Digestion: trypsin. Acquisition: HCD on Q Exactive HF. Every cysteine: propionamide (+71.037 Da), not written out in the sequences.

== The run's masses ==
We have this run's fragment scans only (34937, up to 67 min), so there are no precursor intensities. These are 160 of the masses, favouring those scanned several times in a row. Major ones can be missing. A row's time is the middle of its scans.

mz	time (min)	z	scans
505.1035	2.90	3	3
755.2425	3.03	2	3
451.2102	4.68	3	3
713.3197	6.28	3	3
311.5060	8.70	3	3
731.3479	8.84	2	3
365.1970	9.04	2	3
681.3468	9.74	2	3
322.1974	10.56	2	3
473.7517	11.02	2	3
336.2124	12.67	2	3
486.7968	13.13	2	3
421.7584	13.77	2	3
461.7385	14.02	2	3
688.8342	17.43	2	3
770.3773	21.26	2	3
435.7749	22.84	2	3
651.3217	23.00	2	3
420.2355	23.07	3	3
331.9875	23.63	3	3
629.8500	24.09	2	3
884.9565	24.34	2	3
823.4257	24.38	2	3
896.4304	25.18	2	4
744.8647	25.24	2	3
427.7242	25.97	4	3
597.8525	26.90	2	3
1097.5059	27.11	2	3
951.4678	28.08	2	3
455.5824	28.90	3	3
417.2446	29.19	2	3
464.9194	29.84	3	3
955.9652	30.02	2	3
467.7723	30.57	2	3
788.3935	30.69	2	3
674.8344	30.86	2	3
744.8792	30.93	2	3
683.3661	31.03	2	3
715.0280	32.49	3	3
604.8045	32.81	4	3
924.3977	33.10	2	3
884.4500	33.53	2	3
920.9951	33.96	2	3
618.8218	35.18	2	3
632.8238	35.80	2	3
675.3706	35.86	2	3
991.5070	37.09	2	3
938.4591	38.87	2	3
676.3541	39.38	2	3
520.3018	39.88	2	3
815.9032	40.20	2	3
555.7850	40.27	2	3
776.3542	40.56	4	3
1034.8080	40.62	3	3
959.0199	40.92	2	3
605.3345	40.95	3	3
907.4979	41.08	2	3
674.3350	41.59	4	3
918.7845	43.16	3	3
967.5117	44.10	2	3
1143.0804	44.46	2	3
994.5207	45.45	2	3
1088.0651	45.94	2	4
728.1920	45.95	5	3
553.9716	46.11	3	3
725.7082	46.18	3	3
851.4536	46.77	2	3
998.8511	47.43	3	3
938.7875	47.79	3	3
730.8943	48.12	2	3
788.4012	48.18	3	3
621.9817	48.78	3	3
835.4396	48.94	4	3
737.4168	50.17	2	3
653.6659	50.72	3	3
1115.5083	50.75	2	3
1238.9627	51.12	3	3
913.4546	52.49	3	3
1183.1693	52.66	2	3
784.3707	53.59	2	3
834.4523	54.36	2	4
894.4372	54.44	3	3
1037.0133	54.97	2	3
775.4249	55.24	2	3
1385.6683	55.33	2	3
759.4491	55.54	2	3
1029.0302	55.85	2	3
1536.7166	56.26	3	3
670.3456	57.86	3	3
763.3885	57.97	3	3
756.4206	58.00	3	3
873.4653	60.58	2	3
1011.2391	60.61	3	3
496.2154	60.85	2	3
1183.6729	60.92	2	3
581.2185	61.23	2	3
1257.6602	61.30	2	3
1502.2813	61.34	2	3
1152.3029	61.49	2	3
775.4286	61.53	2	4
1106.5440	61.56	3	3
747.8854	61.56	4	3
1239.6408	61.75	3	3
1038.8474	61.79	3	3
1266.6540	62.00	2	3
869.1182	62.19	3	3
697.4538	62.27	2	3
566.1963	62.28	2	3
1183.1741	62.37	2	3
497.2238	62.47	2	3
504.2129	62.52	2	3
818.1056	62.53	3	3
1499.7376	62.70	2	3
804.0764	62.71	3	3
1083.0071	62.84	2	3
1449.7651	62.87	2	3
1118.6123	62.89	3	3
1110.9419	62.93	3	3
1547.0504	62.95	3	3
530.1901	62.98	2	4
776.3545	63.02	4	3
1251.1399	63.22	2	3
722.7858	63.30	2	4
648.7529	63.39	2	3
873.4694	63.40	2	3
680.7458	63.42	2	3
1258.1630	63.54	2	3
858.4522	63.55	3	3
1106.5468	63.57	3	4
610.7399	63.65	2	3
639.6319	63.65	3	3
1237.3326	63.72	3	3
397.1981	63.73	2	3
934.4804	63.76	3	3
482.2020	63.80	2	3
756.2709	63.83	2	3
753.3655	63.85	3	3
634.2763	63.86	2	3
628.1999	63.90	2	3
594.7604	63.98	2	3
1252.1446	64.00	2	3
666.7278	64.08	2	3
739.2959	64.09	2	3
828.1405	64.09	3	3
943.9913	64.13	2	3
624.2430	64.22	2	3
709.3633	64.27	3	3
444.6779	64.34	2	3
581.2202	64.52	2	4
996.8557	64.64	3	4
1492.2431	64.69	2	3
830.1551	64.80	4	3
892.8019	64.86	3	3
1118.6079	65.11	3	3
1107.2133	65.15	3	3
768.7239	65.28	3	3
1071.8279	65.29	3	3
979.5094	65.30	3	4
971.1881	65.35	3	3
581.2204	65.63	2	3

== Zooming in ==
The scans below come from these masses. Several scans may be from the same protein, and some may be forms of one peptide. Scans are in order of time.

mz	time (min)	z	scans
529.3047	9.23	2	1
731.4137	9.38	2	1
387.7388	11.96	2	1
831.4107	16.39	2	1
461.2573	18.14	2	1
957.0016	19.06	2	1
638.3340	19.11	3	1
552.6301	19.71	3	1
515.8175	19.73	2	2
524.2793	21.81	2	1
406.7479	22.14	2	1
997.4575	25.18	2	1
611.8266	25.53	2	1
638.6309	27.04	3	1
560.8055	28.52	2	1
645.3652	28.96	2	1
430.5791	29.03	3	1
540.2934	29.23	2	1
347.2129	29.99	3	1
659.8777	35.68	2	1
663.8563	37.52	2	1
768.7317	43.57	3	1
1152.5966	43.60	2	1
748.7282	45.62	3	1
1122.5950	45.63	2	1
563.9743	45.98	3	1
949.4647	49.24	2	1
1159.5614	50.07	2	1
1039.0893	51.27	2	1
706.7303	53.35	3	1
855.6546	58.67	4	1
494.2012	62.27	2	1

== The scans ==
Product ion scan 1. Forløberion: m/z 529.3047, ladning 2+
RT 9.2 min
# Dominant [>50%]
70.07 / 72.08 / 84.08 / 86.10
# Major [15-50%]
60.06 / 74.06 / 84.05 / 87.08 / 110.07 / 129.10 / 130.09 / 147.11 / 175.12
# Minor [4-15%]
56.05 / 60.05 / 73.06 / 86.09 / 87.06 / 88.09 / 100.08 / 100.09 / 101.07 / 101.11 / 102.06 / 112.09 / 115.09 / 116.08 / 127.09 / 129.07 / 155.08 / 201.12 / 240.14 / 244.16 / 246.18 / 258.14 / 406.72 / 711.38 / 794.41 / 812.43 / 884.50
Leading candidate: LSGRPAETVK
Confidence: 98%
Next best: none in contention
Ion assignments: 70.07: imm. P, 72.08: imm. V, 86.10: imm. L/I, 84.08: imm. K-NH3, 129.10: y1-H2O, 147.11: y1, 74.06: imm. T, 130.09: y1-NH3, 84.05: imm. E-H2O, 102.06: imm. E, 258.14: b3, 112.09: imm. R-NH3, 60.05: imm. S, 201.12: b2, 246.18: y2, 711.38: b7, 240.14: b3-H2O, 812.43: b8, 406.72: b8++, 794.41: b8-H2O, 101.11: imm. K

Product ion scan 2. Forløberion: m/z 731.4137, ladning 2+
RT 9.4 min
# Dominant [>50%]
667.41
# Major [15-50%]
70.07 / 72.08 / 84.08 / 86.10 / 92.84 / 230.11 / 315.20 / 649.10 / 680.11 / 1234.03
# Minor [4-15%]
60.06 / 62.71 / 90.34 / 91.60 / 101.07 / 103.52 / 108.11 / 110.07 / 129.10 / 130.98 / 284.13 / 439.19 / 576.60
Leading candidate: unknown

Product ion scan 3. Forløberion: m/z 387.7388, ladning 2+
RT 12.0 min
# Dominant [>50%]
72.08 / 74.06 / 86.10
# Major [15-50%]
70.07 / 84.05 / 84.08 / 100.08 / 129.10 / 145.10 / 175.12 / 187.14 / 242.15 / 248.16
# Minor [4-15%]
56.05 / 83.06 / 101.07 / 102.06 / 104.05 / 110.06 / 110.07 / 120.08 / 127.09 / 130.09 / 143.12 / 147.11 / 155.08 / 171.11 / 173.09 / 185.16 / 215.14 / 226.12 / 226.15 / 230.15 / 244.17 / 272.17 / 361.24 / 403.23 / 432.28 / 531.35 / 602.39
Leading candidate: ATAVAITK
Confidence: 99%
Next best: none in contention
Ion assignments: 86.10: imm. L/I, 74.06: imm. T, 72.08: imm. V, 84.08: imm. K-NH3, 248.16: y2, 242.15: internal AVA, 129.10: y1-H2O, 145.10: a2, 187.14: internal IT-CO, 173.09: b2, 143.12: internal AV-CO, 602.39: y6, 147.11: y1, 226.12: b3-H2O, 155.08: b2-H2O, 171.11: internal AV, 432.28: y4, 130.09: y1-NH3, 215.14: internal IT, 361.24: y3, 531.35: y5, 230.15: y2-H2O

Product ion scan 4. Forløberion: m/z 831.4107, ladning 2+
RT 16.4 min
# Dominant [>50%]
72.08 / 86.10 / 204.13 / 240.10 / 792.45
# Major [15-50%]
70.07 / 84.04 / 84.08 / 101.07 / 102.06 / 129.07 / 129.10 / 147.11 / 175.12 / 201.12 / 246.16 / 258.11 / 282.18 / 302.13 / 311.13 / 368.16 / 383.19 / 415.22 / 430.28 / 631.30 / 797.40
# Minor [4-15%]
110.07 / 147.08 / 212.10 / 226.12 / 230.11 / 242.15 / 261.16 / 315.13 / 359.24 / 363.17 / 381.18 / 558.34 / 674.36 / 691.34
Leading candidate: EQAGADGLQPHQALAR
Confidence: 90%
Next best: none in contention
Ion assignments: 86.10: imm. L/I, 792.45: y7, 240.10: b2-H2O, 311.13: b3-H2O, 258.11: b2, 175.12: y1, 70.07: imm. P, 101.07: imm. Q, 102.06: a1, 368.16: b4-H2O, 84.04: imm. E-H2O, 129.07: internal AG, 430.28: y4, 246.16: y2, 315.13: internal AGAD, 242.15: internal LQ, 558.34: y5, 230.11: a2, 359.24: y3, 226.12: internal QP, 110.07: imm. H

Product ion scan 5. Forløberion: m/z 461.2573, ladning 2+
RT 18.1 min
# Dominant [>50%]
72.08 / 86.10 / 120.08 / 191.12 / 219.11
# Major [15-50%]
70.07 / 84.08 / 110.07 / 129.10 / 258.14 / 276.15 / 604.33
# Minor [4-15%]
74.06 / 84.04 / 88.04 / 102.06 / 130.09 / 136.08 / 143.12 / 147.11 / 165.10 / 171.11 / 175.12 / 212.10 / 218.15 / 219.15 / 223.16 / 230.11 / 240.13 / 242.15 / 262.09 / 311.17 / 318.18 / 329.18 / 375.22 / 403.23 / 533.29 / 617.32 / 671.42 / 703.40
Leading candidate: AFVAASVEK
Confidence: 99%
Next best: none in contention
Ion assignments: 120.08: imm. F, 191.12: a2, 72.08: imm. V, 219.11: b2, 84.08: imm. K-NH3, 604.33: y6, 129.10: y1-H2O, 258.14: y2-H2O, 276.15: y2, 703.40: y7, 147.11: y1, 533.29: y5, 84.04: imm. E-H2O, 130.09: y1-NH3, 375.22: y3, 230.11: internal AAS, 171.11: internal VA, 102.06: imm. E, 143.12: internal VA-CO, 329.18: internal VAAS, 212.10: internal AAS-H2O, 242.15: internal VAA, 318.18: b3

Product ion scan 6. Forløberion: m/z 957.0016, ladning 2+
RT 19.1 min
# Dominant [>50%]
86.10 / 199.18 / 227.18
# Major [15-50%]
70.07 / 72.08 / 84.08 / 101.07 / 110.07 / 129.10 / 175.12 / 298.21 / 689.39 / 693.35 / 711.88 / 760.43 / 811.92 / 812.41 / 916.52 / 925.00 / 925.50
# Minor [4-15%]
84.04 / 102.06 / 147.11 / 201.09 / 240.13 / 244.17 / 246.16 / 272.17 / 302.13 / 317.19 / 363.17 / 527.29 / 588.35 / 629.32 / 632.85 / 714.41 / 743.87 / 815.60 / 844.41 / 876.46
Leading candidate: IIAETGAGM(+15.99)HGVATATVAAR
Confidence: 99%
Next best: none in contention
Ion assignments: 86.10: imm. L/I, 227.18: b2, 199.18: a2, 925.50: precursor-CH4SO++ isotope, 175.12: y1, 925.00: precursor-CH4SO++, 916.52: y10, 298.21: b3, 72.08: imm. V, 760.43: y8, 110.07: imm. H, 689.39: y7, 711.88: y16-CH4SO++, 693.35: y15++, 743.87: y16++, 317.19: y3, 588.35: y6, 246.16: y2, 527.29: y11++, 201.09: internal AE, 102.06: imm. E, 302.13: internal AET, 629.32: y13++, 84.04: imm. E-H2O

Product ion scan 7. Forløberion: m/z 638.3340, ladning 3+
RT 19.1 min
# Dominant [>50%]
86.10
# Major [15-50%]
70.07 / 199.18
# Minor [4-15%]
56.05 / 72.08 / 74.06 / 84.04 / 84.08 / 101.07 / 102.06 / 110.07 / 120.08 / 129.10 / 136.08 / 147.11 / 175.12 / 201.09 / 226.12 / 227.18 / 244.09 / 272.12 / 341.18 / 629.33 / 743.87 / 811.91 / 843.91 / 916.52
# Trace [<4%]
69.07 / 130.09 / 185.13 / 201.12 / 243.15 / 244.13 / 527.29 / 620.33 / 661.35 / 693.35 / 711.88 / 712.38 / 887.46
Same neutral mass as scan 6, in a different charge state and at about the same time. The peaks in common include scan 6's b2, y1, y10, y11++, y13++, y15++ and y16++.
Leading candidate: IIAETGAGM(+15.99)HGVATATVAAR
Confidence: 90%
Next best: none in contention
Ion assignments: 86.10: imm. L/I, 199.18: a2, 72.08: imm. V, 227.18: b2, 175.12: y1, 110.07: imm. H, 201.09: internal AE, 102.06: imm. E, 84.04: imm. E-H2O, 226.12: internal ATA-H2O, 629.33: y13++, 916.52: y10, 843.91: y18++, 743.87: y16++, 74.06: imm. T, 201.12: internal TV, 712.38: y16-CH4SO++ isotope, 711.88: y16-CH4SO++, 620.33: y13-H2O++, 693.35: y15++, 527.29: y11++, 185.13: internal IA, 661.35: y15-CH4SO++, 244.13: internal ATA

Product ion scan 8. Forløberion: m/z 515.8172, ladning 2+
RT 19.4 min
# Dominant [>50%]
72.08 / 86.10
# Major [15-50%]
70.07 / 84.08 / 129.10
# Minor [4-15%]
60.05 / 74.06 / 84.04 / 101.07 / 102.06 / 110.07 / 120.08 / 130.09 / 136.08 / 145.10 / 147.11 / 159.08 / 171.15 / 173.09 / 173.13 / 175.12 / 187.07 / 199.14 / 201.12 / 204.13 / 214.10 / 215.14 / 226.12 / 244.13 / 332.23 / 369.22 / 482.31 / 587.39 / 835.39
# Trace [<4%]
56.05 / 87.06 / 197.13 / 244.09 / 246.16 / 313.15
Leading candidate: TSAAIAALKGK
Confidence: 90%
Next best: none in contention
Ion assignments: 86.10: imm. L/I, 129.10: y1-H2O, 84.08: imm. K-NH3, 74.06: a1, 204.13: y2, 587.39: y6, 147.11: y1, 332.23: y3, 130.09: y1-NH3, 60.05: imm. S, 313.15: b4-H2O

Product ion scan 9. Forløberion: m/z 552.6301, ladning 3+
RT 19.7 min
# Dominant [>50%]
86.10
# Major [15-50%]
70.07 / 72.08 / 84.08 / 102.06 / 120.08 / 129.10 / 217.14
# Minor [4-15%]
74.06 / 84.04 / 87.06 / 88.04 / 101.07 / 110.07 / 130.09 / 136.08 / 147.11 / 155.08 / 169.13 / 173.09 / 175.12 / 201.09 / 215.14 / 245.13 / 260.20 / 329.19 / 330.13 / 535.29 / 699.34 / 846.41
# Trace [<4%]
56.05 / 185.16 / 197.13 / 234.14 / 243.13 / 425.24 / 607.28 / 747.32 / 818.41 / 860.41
Leading candidate: HAASLNGGVPGVLHGNR
Confidence: 55%
Next best: something else, probability 45%
Ion assignments: 86.10: imm. L/I, 72.08: imm. V, 70.07: imm. P, 175.12: y1, 110.07: imm. H, 87.06: imm. N, 425.24: y8++

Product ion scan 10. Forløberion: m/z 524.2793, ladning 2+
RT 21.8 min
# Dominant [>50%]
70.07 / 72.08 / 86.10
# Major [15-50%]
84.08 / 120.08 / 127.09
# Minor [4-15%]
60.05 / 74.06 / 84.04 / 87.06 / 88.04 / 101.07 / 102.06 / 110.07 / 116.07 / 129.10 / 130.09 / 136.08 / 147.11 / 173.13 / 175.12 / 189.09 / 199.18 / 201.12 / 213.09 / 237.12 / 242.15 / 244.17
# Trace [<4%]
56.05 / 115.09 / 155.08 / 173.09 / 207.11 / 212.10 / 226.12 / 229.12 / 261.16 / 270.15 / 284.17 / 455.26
Leading candidate: STVFSELHK
Confidence: 85%
Next best: something else, probability 15%
Ion assignments: 86.10: imm. L/I, 72.08: imm. V, 84.08: imm. K-NH3, 120.08: imm. F, 129.10: y1-H2O, 110.07: imm. H, 84.04: imm. E-H2O, 201.12: internal TV, 74.06: imm. T, 102.06: imm. E, 147.11: y1, 60.05: a1, 189.09: b2, 130.09: y1-NH3, 173.13: internal TV-CO, 284.17: y2, 270.15: b3-H2O

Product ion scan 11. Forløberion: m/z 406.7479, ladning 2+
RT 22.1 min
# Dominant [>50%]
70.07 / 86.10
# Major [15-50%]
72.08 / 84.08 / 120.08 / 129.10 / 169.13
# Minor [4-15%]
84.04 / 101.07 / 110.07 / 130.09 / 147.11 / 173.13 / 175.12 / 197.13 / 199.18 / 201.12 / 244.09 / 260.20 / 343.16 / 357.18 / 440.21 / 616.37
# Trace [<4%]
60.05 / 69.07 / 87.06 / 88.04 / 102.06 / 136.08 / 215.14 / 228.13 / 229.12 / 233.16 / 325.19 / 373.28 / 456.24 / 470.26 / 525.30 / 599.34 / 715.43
Leading candidate: PVQDLIK
Confidence: 85%
Next best: something else, probability 15%
Ion assignments: 70.07: imm. P, 86.10: imm. L/I, 72.08: imm. V, 84.08: imm. K-NH3, 169.13: a2, 129.10: y1-H2O, 147.11: y1, 201.12: internal DL-CO, 130.09: y1-NH3, 440.21: b4, 197.13: b2, 244.09: internal QD, 357.18: internal QDL, 260.20: y2, 343.16: internal VQD, 84.04: imm. Q-NH3, 101.07: imm. Q, 616.37: y5, 715.43: y6, 229.12: internal DL, 325.19: b3, 373.28: y3, 599.34: y5-NH3, 88.04: imm. D, 470.26: internal QDLI, 456.24: internal VQDL, 228.13: internal VQ

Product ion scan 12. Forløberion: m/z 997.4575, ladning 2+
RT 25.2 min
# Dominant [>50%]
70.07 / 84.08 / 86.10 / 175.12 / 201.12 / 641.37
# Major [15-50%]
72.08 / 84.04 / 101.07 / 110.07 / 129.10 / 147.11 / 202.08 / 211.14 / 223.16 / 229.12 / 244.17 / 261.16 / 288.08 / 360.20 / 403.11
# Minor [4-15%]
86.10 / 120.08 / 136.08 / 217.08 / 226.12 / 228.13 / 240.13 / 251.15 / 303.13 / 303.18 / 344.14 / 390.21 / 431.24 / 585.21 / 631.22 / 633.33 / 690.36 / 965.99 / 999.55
Leading candidate: DLDGDDVTVDGNHPLAGQR
Confidence: 90%
Next best: none in contention
Ion assignments: 86.10: imm. L/I, 70.07: imm. P, 641.37: y6, 201.12: a2, 175.12: y1, 229.12: b2, 72.08: imm. V, 110.07: imm. H, 403.11: internal DGDD, 360.20: y3, 101.07: imm. Q, 84.04: imm. Q-NH3, 211.14: internal PL, 288.08: internal DGD, 431.24: y4, 344.14: b3, 631.22: b6, 303.18: y2

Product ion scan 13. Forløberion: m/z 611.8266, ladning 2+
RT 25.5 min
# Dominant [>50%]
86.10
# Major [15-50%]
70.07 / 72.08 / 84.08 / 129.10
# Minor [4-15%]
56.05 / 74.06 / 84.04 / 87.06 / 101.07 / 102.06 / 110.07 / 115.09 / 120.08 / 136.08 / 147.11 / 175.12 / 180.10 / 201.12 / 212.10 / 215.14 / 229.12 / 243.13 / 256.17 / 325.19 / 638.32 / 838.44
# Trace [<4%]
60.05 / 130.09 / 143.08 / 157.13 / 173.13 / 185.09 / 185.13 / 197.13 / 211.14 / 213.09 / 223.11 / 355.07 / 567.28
Leading candidate: AALESIAYQTR
Confidence: 99%
Next best: none in contention
Ion assignments: 86.10: imm. L/I, 84.04: imm. E-H2O, 102.06: imm. E, 175.12: y1, 136.08: imm. Y, 638.32: y5, 74.06: imm. T, 101.07: imm. Q, 838.44: y7, 115.09: a2, 256.17: b3, 60.05: imm. S, 143.08: b2, 567.28: y4

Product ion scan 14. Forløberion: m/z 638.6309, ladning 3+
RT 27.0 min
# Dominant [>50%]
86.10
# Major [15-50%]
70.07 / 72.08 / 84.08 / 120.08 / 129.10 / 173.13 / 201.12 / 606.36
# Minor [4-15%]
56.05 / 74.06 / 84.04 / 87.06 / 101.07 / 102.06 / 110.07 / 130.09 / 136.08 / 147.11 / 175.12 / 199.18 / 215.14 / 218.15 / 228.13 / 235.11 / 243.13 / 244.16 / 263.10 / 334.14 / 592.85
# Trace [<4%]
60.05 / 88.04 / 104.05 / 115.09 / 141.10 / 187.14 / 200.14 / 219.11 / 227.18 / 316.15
Leading candidate: TVDFAASDSAMKDEDIAK
Confidence: 60%
Next best: something else, probability 40%
Ion assignments: 86.10: imm. L/I, 72.08: imm. V, 173.13: a2, 84.08: imm. K-NH3, 129.10: y1-H2O, 120.08: imm. F, 201.12: b2, 74.06: y1++, 84.04: imm. E-H2O, 235.11: internal DF-CO, 147.11: y1, 263.10: internal DF, 102.06: imm. E, 130.09: y1-NH3, 218.15: y2, 334.14: internal DFA, 60.05: imm. S, 104.05: imm. M, 219.11: internal FA, 88.04: imm. D, 200.14: y2-H2O, 316.15: b3

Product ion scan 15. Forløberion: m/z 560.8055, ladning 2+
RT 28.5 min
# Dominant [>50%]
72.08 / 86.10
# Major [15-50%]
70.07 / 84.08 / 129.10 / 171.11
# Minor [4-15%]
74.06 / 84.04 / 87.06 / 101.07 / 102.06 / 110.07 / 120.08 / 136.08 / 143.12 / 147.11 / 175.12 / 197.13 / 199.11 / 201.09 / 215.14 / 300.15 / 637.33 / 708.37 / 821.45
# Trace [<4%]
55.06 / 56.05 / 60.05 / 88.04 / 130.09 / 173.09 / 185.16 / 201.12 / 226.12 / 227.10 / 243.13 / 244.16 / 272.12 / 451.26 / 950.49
Leading candidate: VAEIAGEYLR
Confidence: 99%
Next best: none in contention
Ion assignments: 86.10: imm. L/I, 72.08: imm. V, 171.11: b2, 143.12: a2, 175.12: y1, 102.06: imm. E, 708.37: y6, 300.15: b3, 637.33: y5, 136.08: imm. Y, 84.04: imm. E-H2O, 215.14: internal EI-CO, 201.09: internal AE, 821.45: y7, 451.26: y3, 243.13: internal EI, 950.49: y8, 173.09: internal AE-CO

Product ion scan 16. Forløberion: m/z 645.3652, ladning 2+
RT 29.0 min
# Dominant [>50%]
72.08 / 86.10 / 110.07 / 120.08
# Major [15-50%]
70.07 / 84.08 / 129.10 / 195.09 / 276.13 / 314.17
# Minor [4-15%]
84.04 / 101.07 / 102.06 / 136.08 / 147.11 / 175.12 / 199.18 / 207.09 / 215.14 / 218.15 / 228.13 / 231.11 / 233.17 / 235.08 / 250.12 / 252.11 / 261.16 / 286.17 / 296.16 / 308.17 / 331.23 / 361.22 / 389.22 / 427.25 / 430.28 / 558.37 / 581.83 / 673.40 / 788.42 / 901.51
Leading candidate: GAFLIDDKGVVR
Confidence: 99%
Next best: none in contention
Ion assignments: 86.10: imm. L/I, 120.08: imm. F, 72.08: imm. V, 276.13: b3, 84.08: imm. K-NH3, 175.12: y1, 788.42: y7, 101.07: a2, 901.51: y8, 233.17: internal FL-CO, 558.37: y5, 389.22: b4, 673.40: y6, 361.22: a4, 261.16: internal FL, 430.28: y4

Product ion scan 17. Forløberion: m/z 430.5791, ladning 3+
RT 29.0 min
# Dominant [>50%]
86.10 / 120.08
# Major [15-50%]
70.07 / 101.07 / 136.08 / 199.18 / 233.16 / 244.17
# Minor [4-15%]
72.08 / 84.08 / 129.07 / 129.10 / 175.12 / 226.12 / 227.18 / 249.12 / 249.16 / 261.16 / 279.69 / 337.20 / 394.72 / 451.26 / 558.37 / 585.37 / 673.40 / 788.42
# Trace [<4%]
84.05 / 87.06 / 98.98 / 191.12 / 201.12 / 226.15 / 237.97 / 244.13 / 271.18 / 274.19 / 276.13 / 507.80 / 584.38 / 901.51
Same neutral mass as scan 16, at another charge and at about the same time. Shared peaks include that scan's b3, y1, y5, y6, y7 and y8.
Leading candidate: GAFLIDDKGVVR
Confidence: 99%
Next best: none in contention
Ion assignments: 86.10: imm. L/I, 120.08: imm. F, 101.07: a2, 233.16: internal FL-CO, 199.18: internal LI-CO, 72.08: imm. V, 394.72: y7++, 175.12: y1, 261.16: internal FL, 788.42: y7, 337.20: y6++, 129.07: b2, 84.08: imm. K-NH3, 451.26: y8++, 558.37: y5, 673.40: y6, 227.18: internal LI, 279.69: y5++, 276.13: b3, 901.51: y8, 507.80: y9++, 244.13: internal DK, 274.19: y2, 271.18: y5-NH3++

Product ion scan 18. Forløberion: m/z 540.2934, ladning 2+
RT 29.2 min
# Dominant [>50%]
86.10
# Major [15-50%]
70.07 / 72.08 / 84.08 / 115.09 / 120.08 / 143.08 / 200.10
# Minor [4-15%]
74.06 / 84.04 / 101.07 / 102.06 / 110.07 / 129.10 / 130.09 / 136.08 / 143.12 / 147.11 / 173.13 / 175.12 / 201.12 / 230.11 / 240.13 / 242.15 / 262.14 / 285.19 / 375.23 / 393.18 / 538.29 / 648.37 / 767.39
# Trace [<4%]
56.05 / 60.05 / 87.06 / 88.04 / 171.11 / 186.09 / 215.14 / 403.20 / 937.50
Leading candidate: AAGLTQYLDK
Confidence: 99%
Next best: none in contention
Ion assignments: 86.10: imm. L/I, 115.09: a2, 84.08: imm. K-NH3, 200.10: b3, 143.08: b2, 129.10: y1-H2O, 74.06: imm. T, 230.11: internal TQ, 147.11: y1, 136.08: imm. Y, 84.04: imm. Q-NH3, 262.14: y2, 101.07: imm. Q, 143.12: internal GL-CO, 130.09: y1-NH3, 767.39: y6, 538.29: y4, 393.18: internal TQY, 242.15: internal AGL, 171.11: internal GL, 937.50: y8, 88.04: imm. D, 215.14: internal LT

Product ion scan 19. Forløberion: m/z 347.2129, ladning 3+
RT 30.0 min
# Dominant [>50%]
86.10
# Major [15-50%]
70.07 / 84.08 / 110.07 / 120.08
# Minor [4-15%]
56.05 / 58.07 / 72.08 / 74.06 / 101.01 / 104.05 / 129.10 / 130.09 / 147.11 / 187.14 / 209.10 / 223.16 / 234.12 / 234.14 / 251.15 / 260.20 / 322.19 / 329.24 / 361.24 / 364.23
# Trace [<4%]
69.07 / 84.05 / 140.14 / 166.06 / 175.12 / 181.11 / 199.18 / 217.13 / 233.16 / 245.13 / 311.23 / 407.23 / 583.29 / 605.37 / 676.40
Leading candidate: LLHAPFTLK
Confidence: 99%
Next best: none in contention
Ion assignments: 86.10: imm. L/I, 70.07: imm. P, 84.08: imm. K-NH3, 120.08: imm. F, 110.07: imm. H, 251.15: internal LH, 147.11: y1, 129.10: y1-H2O, 364.23: b3, 130.09: y1-NH3, 209.10: internal HA, 322.19: internal LHA, 74.06: y1++, 260.20: y2, 361.24: y3, 223.16: internal LH-CO, 407.23: y7++, 605.37: y5, 217.13: internal PF-CO, 676.40: y6, 199.18: a2, 181.11: internal HA-CO, 245.13: internal PF

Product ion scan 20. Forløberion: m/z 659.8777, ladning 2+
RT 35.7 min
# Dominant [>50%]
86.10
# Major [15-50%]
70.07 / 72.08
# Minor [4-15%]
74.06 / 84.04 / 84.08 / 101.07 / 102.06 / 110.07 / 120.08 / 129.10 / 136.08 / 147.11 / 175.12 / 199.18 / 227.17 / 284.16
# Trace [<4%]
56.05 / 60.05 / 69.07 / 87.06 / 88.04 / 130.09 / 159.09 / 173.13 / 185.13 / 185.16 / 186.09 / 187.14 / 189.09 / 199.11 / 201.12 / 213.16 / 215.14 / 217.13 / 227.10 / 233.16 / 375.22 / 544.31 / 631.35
Leading candidate: IIFNSISQLQR
Confidence: 65%
Next best: something else, probability 35%
Ion assignments: 86.10: imm. L/I, 120.08: imm. F, 199.18: a2, 84.04: imm. Q-NH3, 175.12: y1, 227.17: b2, 101.07: imm. Q, 87.06: imm. N, 201.12: internal SI, 60.05: imm. S, 631.35: y5, 173.13: internal SI-CO, 544.31: y4

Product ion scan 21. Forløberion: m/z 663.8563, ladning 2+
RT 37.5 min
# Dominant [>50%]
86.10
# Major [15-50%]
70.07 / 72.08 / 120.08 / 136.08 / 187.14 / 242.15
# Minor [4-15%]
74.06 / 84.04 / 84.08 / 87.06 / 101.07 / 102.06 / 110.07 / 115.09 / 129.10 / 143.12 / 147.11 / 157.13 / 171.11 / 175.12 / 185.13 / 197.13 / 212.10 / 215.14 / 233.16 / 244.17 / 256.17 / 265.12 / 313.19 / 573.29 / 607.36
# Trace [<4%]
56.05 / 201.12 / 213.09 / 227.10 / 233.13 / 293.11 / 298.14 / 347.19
Leading candidate: TIYENVVYGLR
Confidence: 90%
Next best: none in contention
Ion assignments: 86.10: imm. L/I, 187.14: a2, 72.08: imm. V, 136.08: imm. Y, 215.14: b2, 143.12: internal GL-CO, 171.11: internal GL, 87.06: imm. N, 175.12: y1, 84.04: imm. E-H2O, 74.06: a1, 313.19: internal NVV, 607.36: y5, 102.06: imm. E, 197.13: b2-H2O, 265.12: internal YE-CO, 293.11: internal YE

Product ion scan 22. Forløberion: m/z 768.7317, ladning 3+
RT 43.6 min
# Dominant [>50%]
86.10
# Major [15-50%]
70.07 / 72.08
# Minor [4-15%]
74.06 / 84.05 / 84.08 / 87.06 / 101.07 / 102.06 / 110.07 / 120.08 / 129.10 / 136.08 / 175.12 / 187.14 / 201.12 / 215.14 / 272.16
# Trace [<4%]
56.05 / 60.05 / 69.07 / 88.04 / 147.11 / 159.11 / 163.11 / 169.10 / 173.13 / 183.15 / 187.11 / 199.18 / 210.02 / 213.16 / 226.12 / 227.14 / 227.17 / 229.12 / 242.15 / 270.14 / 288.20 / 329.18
Leading candidate: TGLIAGSGGASTLNQM(+15.99)EALDILR
Confidence: 60%
Next best: something else, probability 40%
Ion assignments: 86.10: imm. L/I, 272.16: b3, 74.06: a1, 101.07: imm. Q, 84.05: imm. E-H2O, 175.12: y1, 102.06: imm. E, 87.06: imm. N, 242.15: internal IAG, 288.20: y2, 88.04: imm. D, 60.05: imm. S, 329.18: internal TLN

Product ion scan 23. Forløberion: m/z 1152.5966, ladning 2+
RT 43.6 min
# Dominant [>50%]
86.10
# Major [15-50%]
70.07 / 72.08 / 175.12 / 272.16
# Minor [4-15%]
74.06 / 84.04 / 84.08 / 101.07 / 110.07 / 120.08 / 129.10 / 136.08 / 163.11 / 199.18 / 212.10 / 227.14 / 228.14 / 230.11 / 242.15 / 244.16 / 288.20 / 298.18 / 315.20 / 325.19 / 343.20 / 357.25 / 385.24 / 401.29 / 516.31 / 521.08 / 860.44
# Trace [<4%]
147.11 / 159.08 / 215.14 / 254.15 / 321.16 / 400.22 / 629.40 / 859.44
Leading candidate: TGLIAGSGGASTLNQM(+15.99)EALDILR
Confidence: 90%
Next best: none in contention
Ion assignments: 86.10: imm. L/I, 272.16: b3, 175.12: y1, 288.20: y2, 401.29: y3, 84.04: imm. E-H2O, 244.16: a3, 357.25: a4, 101.07: imm. Q, 242.15: internal IAG, 385.24: b4, 228.14: internal LN, 74.06: a1, 516.31: y4, 629.40: y5, 159.08: b2, 254.15: b3-H2O, 215.14: internal TL

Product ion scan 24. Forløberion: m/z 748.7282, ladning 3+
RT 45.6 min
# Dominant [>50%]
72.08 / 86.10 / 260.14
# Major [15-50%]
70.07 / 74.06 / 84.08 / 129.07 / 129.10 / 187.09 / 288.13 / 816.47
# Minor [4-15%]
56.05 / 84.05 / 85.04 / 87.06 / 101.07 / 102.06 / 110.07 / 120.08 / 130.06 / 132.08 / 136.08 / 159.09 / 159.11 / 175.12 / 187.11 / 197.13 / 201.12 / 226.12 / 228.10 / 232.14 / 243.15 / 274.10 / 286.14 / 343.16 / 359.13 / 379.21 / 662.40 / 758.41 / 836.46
Leading candidate: TWGDLGVTGDLANKPVQLFGR
Confidence: 90%
Next best: none in contention
Ion assignments: 86.10: imm. L/I, 260.14: a2, 72.08: imm. V, 70.07: imm. P, 288.13: b2, 74.06: a1, 84.08: imm. K-NH3, 816.47: y7, 120.08: imm. F, 84.05: imm. Q-NH3, 232.14: y2, 274.10: internal TGD, 159.09: imm. W, 286.14: internal GDL, 758.41: y14++, 101.07: imm. Q, 201.12: internal VT, 343.16: internal GDLG, 175.12: y1, 87.06: imm. N, 359.13: internal WGD, 836.46: y16++, 379.21: y3, 197.13: internal PV, 243.15: internal NK

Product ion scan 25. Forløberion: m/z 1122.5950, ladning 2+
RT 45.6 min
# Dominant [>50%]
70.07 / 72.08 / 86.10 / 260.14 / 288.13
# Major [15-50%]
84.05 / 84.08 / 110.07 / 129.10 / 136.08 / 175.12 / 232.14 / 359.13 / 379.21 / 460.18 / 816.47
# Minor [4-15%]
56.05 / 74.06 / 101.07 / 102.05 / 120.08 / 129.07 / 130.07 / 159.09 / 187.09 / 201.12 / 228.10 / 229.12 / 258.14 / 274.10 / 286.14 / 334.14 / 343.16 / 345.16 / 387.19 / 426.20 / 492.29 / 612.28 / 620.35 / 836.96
The same neutral mass as scan 24, in a different charge state and at about the same time. The peaks in common include that scan's b2, y1, y2, y3 and y7.
Leading candidate: TWGDLGVTGDLANKPVQLFGR
Confidence: 90%
Next best: none in contention
Ion assignments: 86.10: imm. L/I, 260.14: a2, 70.07: imm. P, 72.08: imm. V, 288.13: b2, 232.14: y2, 816.47: y7, 84.08: imm. K-NH3, 460.18: b4, 379.21: y3, 359.13: internal WGD, 84.05: imm. Q-NH3, 175.12: y1, 74.06: a1, 120.08: imm. F, 101.07: imm. Q, 159.09: imm. W, 620.35: y5, 201.12: internal VT, 343.16: internal GDLG, 612.28: b6-H2O, 258.14: internal GVT, 286.14: internal GDL, 274.10: internal TGD, 492.29: y4, 229.12: internal DL, 345.16: b3, 387.19: internal TGDL

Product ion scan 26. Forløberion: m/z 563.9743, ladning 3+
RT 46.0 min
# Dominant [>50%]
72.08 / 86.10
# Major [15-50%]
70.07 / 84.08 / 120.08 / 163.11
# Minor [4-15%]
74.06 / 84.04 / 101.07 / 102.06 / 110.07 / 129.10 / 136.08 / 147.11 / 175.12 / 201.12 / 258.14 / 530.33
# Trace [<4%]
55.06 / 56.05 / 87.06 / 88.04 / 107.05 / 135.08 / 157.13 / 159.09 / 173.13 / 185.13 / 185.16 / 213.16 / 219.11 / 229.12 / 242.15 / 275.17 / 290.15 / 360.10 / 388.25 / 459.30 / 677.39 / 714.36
Leading candidate: LKDDELVEAFAALQK
Confidence: 99%
Next best: none in contention
Ion assignments: 86.10: imm. L/I, 72.08: imm. V, 120.08: imm. F, 84.08: imm. K-NH3, 102.06: imm. E, 84.04: imm. E-H2O, 201.12: internal VE-CO, 129.10: y1-H2O, 101.07: imm. Q, 74.06: y1++, 258.14: y2-NH3, 147.11: y1, 530.33: y5, 714.36: b6, 88.04: imm. D, 219.11: internal AF, 677.39: y6, 185.13: internal AL, 157.13: internal AL-CO, 229.12: internal VE, 275.17: y2, 185.16: internal LV-CO, 360.10: internal DDE, 242.15: internal LQ, 290.15: internal AFA, 459.30: y4, 213.16: internal LV, 388.25: y3

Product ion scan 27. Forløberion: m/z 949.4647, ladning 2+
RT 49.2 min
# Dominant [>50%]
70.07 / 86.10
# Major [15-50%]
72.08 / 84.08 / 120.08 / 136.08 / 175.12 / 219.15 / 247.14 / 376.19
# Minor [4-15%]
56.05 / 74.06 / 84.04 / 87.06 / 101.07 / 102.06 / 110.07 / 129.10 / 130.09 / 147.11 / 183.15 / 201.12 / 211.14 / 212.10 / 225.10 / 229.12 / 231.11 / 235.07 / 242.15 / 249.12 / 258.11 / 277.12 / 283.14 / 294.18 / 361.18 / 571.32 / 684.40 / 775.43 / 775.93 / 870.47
Leading candidate: FVEFYGDGLADLPLADR
Confidence: 90%
Next best: none in contention
Ion assignments: 86.10: imm. L/I, 70.07: imm. P, 219.15: a2, 120.08: imm. F, 72.08: imm. V, 247.14: b2, 376.19: b3, 175.12: y1, 136.08: imm. Y, 571.32: y5, 84.04: imm. E-H2O, 684.40: y6, 102.06: imm. E, 249.12: internal EF-CO, 229.12: internal VE, 277.12: internal EF, 201.12: internal VE-CO, 211.14: internal LP, 361.18: y3, 870.47: y8, 242.15: internal GLA, 183.15: internal LP-CO

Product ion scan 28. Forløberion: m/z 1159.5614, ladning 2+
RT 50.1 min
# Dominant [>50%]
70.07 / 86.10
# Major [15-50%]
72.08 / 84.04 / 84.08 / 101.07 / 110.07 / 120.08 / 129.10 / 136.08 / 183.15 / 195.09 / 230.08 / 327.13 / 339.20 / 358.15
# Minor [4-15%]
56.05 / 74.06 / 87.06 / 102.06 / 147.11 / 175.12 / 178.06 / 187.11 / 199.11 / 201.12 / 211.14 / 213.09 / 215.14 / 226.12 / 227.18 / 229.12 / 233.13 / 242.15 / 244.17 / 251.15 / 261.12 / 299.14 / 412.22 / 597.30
Leading candidate: DNPIQHLTM(+15.99)EQVDAIFSSTR
Confidence: 60%
Next best: something else, probability 40%
Ion assignments: 86.10: imm. L/I, 70.07: imm. P, 72.08: imm. V, 230.08: b2, 110.07: imm. H, 120.08: imm. F, 183.15: internal PI-CO, 101.07: imm. Q, 327.13: b3, 84.04: imm. E-H2O, 339.20: internal PIQ, 175.12: y1, 211.14: internal PI, 74.06: imm. T, 242.15: internal IQ, 102.06: imm. E, 251.15: internal HL, 597.30: y5, 215.14: internal LT, 87.06: imm. N, 299.14: a3

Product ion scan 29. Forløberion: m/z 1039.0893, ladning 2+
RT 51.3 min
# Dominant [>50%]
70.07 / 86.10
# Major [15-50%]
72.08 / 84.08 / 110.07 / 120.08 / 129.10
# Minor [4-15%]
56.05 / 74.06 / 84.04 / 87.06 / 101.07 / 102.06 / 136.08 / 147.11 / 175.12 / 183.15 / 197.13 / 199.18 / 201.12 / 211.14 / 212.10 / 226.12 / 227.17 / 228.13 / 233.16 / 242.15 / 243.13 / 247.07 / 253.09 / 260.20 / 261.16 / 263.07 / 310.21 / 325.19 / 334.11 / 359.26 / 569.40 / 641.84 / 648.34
Leading candidate: LFQDHDLALLEVNPLVIK
Confidence: 90%
Next best: none in contention
Ion assignments: 86.10: imm. L/I, 70.07: imm. P, 72.08: imm. V, 120.08: imm. F, 84.08: imm. K-NH3, 110.07: imm. H, 129.10: y1-H2O, 101.07: imm. Q, 260.20: y2, 84.04: imm. E-H2O, 211.14: internal PL, 147.11: y1, 648.34: b11++, 183.15: internal PL-CO, 569.40: y5, 310.21: internal PLV, 102.06: imm. E, 233.16: a2, 359.26: y3, 212.10: internal NP, 243.13: internal LE, 87.06: imm. N, 325.19: internal NPL, 227.17: internal LL, 199.18: internal LL-CO, 261.16: b2, 253.09: internal DH

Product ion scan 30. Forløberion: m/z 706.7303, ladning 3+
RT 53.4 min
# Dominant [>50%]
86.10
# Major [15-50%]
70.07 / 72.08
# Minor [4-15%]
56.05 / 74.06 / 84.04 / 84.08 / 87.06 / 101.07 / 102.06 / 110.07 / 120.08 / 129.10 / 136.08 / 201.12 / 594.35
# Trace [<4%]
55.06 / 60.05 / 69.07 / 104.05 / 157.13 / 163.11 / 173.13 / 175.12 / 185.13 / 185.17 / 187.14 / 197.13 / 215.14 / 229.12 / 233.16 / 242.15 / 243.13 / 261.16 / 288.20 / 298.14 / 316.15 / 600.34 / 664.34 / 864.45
Leading candidate: LKEGITATDLVLTVTQM(+15.99)LR
Confidence: 60%
Next best: something else, probability 40%
Ion assignments: 86.10: imm. L/I, 72.08: imm. V, 84.08: imm. K-NH3, 84.04: imm. E-H2O, 102.06: imm. E, 74.06: imm. T, 101.07: imm. Q, 201.12: internal TV, 175.12: y1, 215.14: internal IT, 229.12: internal DL, 664.34: y5, 187.14: internal IT-CO, 173.13: internal TV-CO, 600.34: y5-CH4SO, 197.13: internal IT-H2O, 288.20: y2, 104.05: imm. M, 864.45: y7

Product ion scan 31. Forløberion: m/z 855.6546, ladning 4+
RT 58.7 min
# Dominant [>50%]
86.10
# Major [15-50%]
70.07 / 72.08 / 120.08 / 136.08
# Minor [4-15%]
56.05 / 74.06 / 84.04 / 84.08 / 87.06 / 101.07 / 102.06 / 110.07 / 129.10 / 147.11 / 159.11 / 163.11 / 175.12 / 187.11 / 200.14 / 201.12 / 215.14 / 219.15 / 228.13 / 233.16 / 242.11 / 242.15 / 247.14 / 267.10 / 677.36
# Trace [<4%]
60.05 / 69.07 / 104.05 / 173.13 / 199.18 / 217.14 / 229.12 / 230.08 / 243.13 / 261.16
Leading candidate: no reliable match

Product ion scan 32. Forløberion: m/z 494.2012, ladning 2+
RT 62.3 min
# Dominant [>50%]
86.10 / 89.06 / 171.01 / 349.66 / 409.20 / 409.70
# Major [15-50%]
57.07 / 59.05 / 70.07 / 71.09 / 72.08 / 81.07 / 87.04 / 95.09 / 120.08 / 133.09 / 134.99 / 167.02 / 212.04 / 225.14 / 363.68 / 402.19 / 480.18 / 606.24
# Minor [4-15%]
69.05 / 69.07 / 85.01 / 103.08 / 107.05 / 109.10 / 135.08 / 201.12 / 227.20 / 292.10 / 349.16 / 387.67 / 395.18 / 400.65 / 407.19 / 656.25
Leading candidate: SMNFEGM(+15.99)R
Confidence: 50%
Next best: SM(+15.99)NFEGMR, probability 10%; something else, probability 40%
Positional isomers that this scan does not fully resolve.
Ion assignments (best match): 480.18: b4, 120.08: imm. F

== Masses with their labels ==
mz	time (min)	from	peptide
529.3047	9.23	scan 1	LSGRPAETVK
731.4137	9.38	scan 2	unknown
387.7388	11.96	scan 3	ATAVAITK
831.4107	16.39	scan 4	EQAGADGLQPHQALAR
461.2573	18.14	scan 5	AFVAASVEK
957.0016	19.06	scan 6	IIAETGAGM(+15.99)HGVATATVAAR
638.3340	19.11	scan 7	IIAETGAGM(+15.99)HGVATATVAAR
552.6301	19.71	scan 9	HAASLNGGVPGVLHGNR (uncertain)
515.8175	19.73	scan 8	TSAAIAALKGK
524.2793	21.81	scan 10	STVFSELHK
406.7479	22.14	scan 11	PVQDLIK
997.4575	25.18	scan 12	DLDGDDVTVDGNHPLAGQR
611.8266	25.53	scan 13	AALESIAYQTR
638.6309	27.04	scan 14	TVDFAASDSAMKDEDIAK (uncertain)
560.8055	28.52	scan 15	VAEIAGEYLR
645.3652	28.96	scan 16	GAFLIDDKGVVR
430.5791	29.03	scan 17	GAFLIDDKGVVR
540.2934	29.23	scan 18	AAGLTQYLDK
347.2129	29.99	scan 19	LLHAPFTLK
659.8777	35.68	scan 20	IIFNSISQLQR (uncertain)
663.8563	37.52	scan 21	TIYENVVYGLR
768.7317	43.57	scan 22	TGLIAGSGGASTLNQM(+15.99)EALDILR (uncertain)
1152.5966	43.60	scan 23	TGLIAGSGGASTLNQM(+15.99)EALDILR
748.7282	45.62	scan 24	TWGDLGVTGDLANKPVQLFGR
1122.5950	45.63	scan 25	TWGDLGVTGDLANKPVQLFGR
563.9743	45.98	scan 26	LKDDELVEAFAALQK
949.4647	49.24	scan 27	FVEFYGDGLADLPLADR
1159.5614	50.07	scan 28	DNPIQHLTM(+15.99)EQVDAIFSSTR (uncertain)
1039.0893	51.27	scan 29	LFQDHDLALLEVNPLVIK
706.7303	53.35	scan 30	LKEGITATDLVLTVTQM(+15.99)LR (uncertain)
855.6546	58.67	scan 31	unknown
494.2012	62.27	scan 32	SMNFEGM(+15.99)R (uncertain)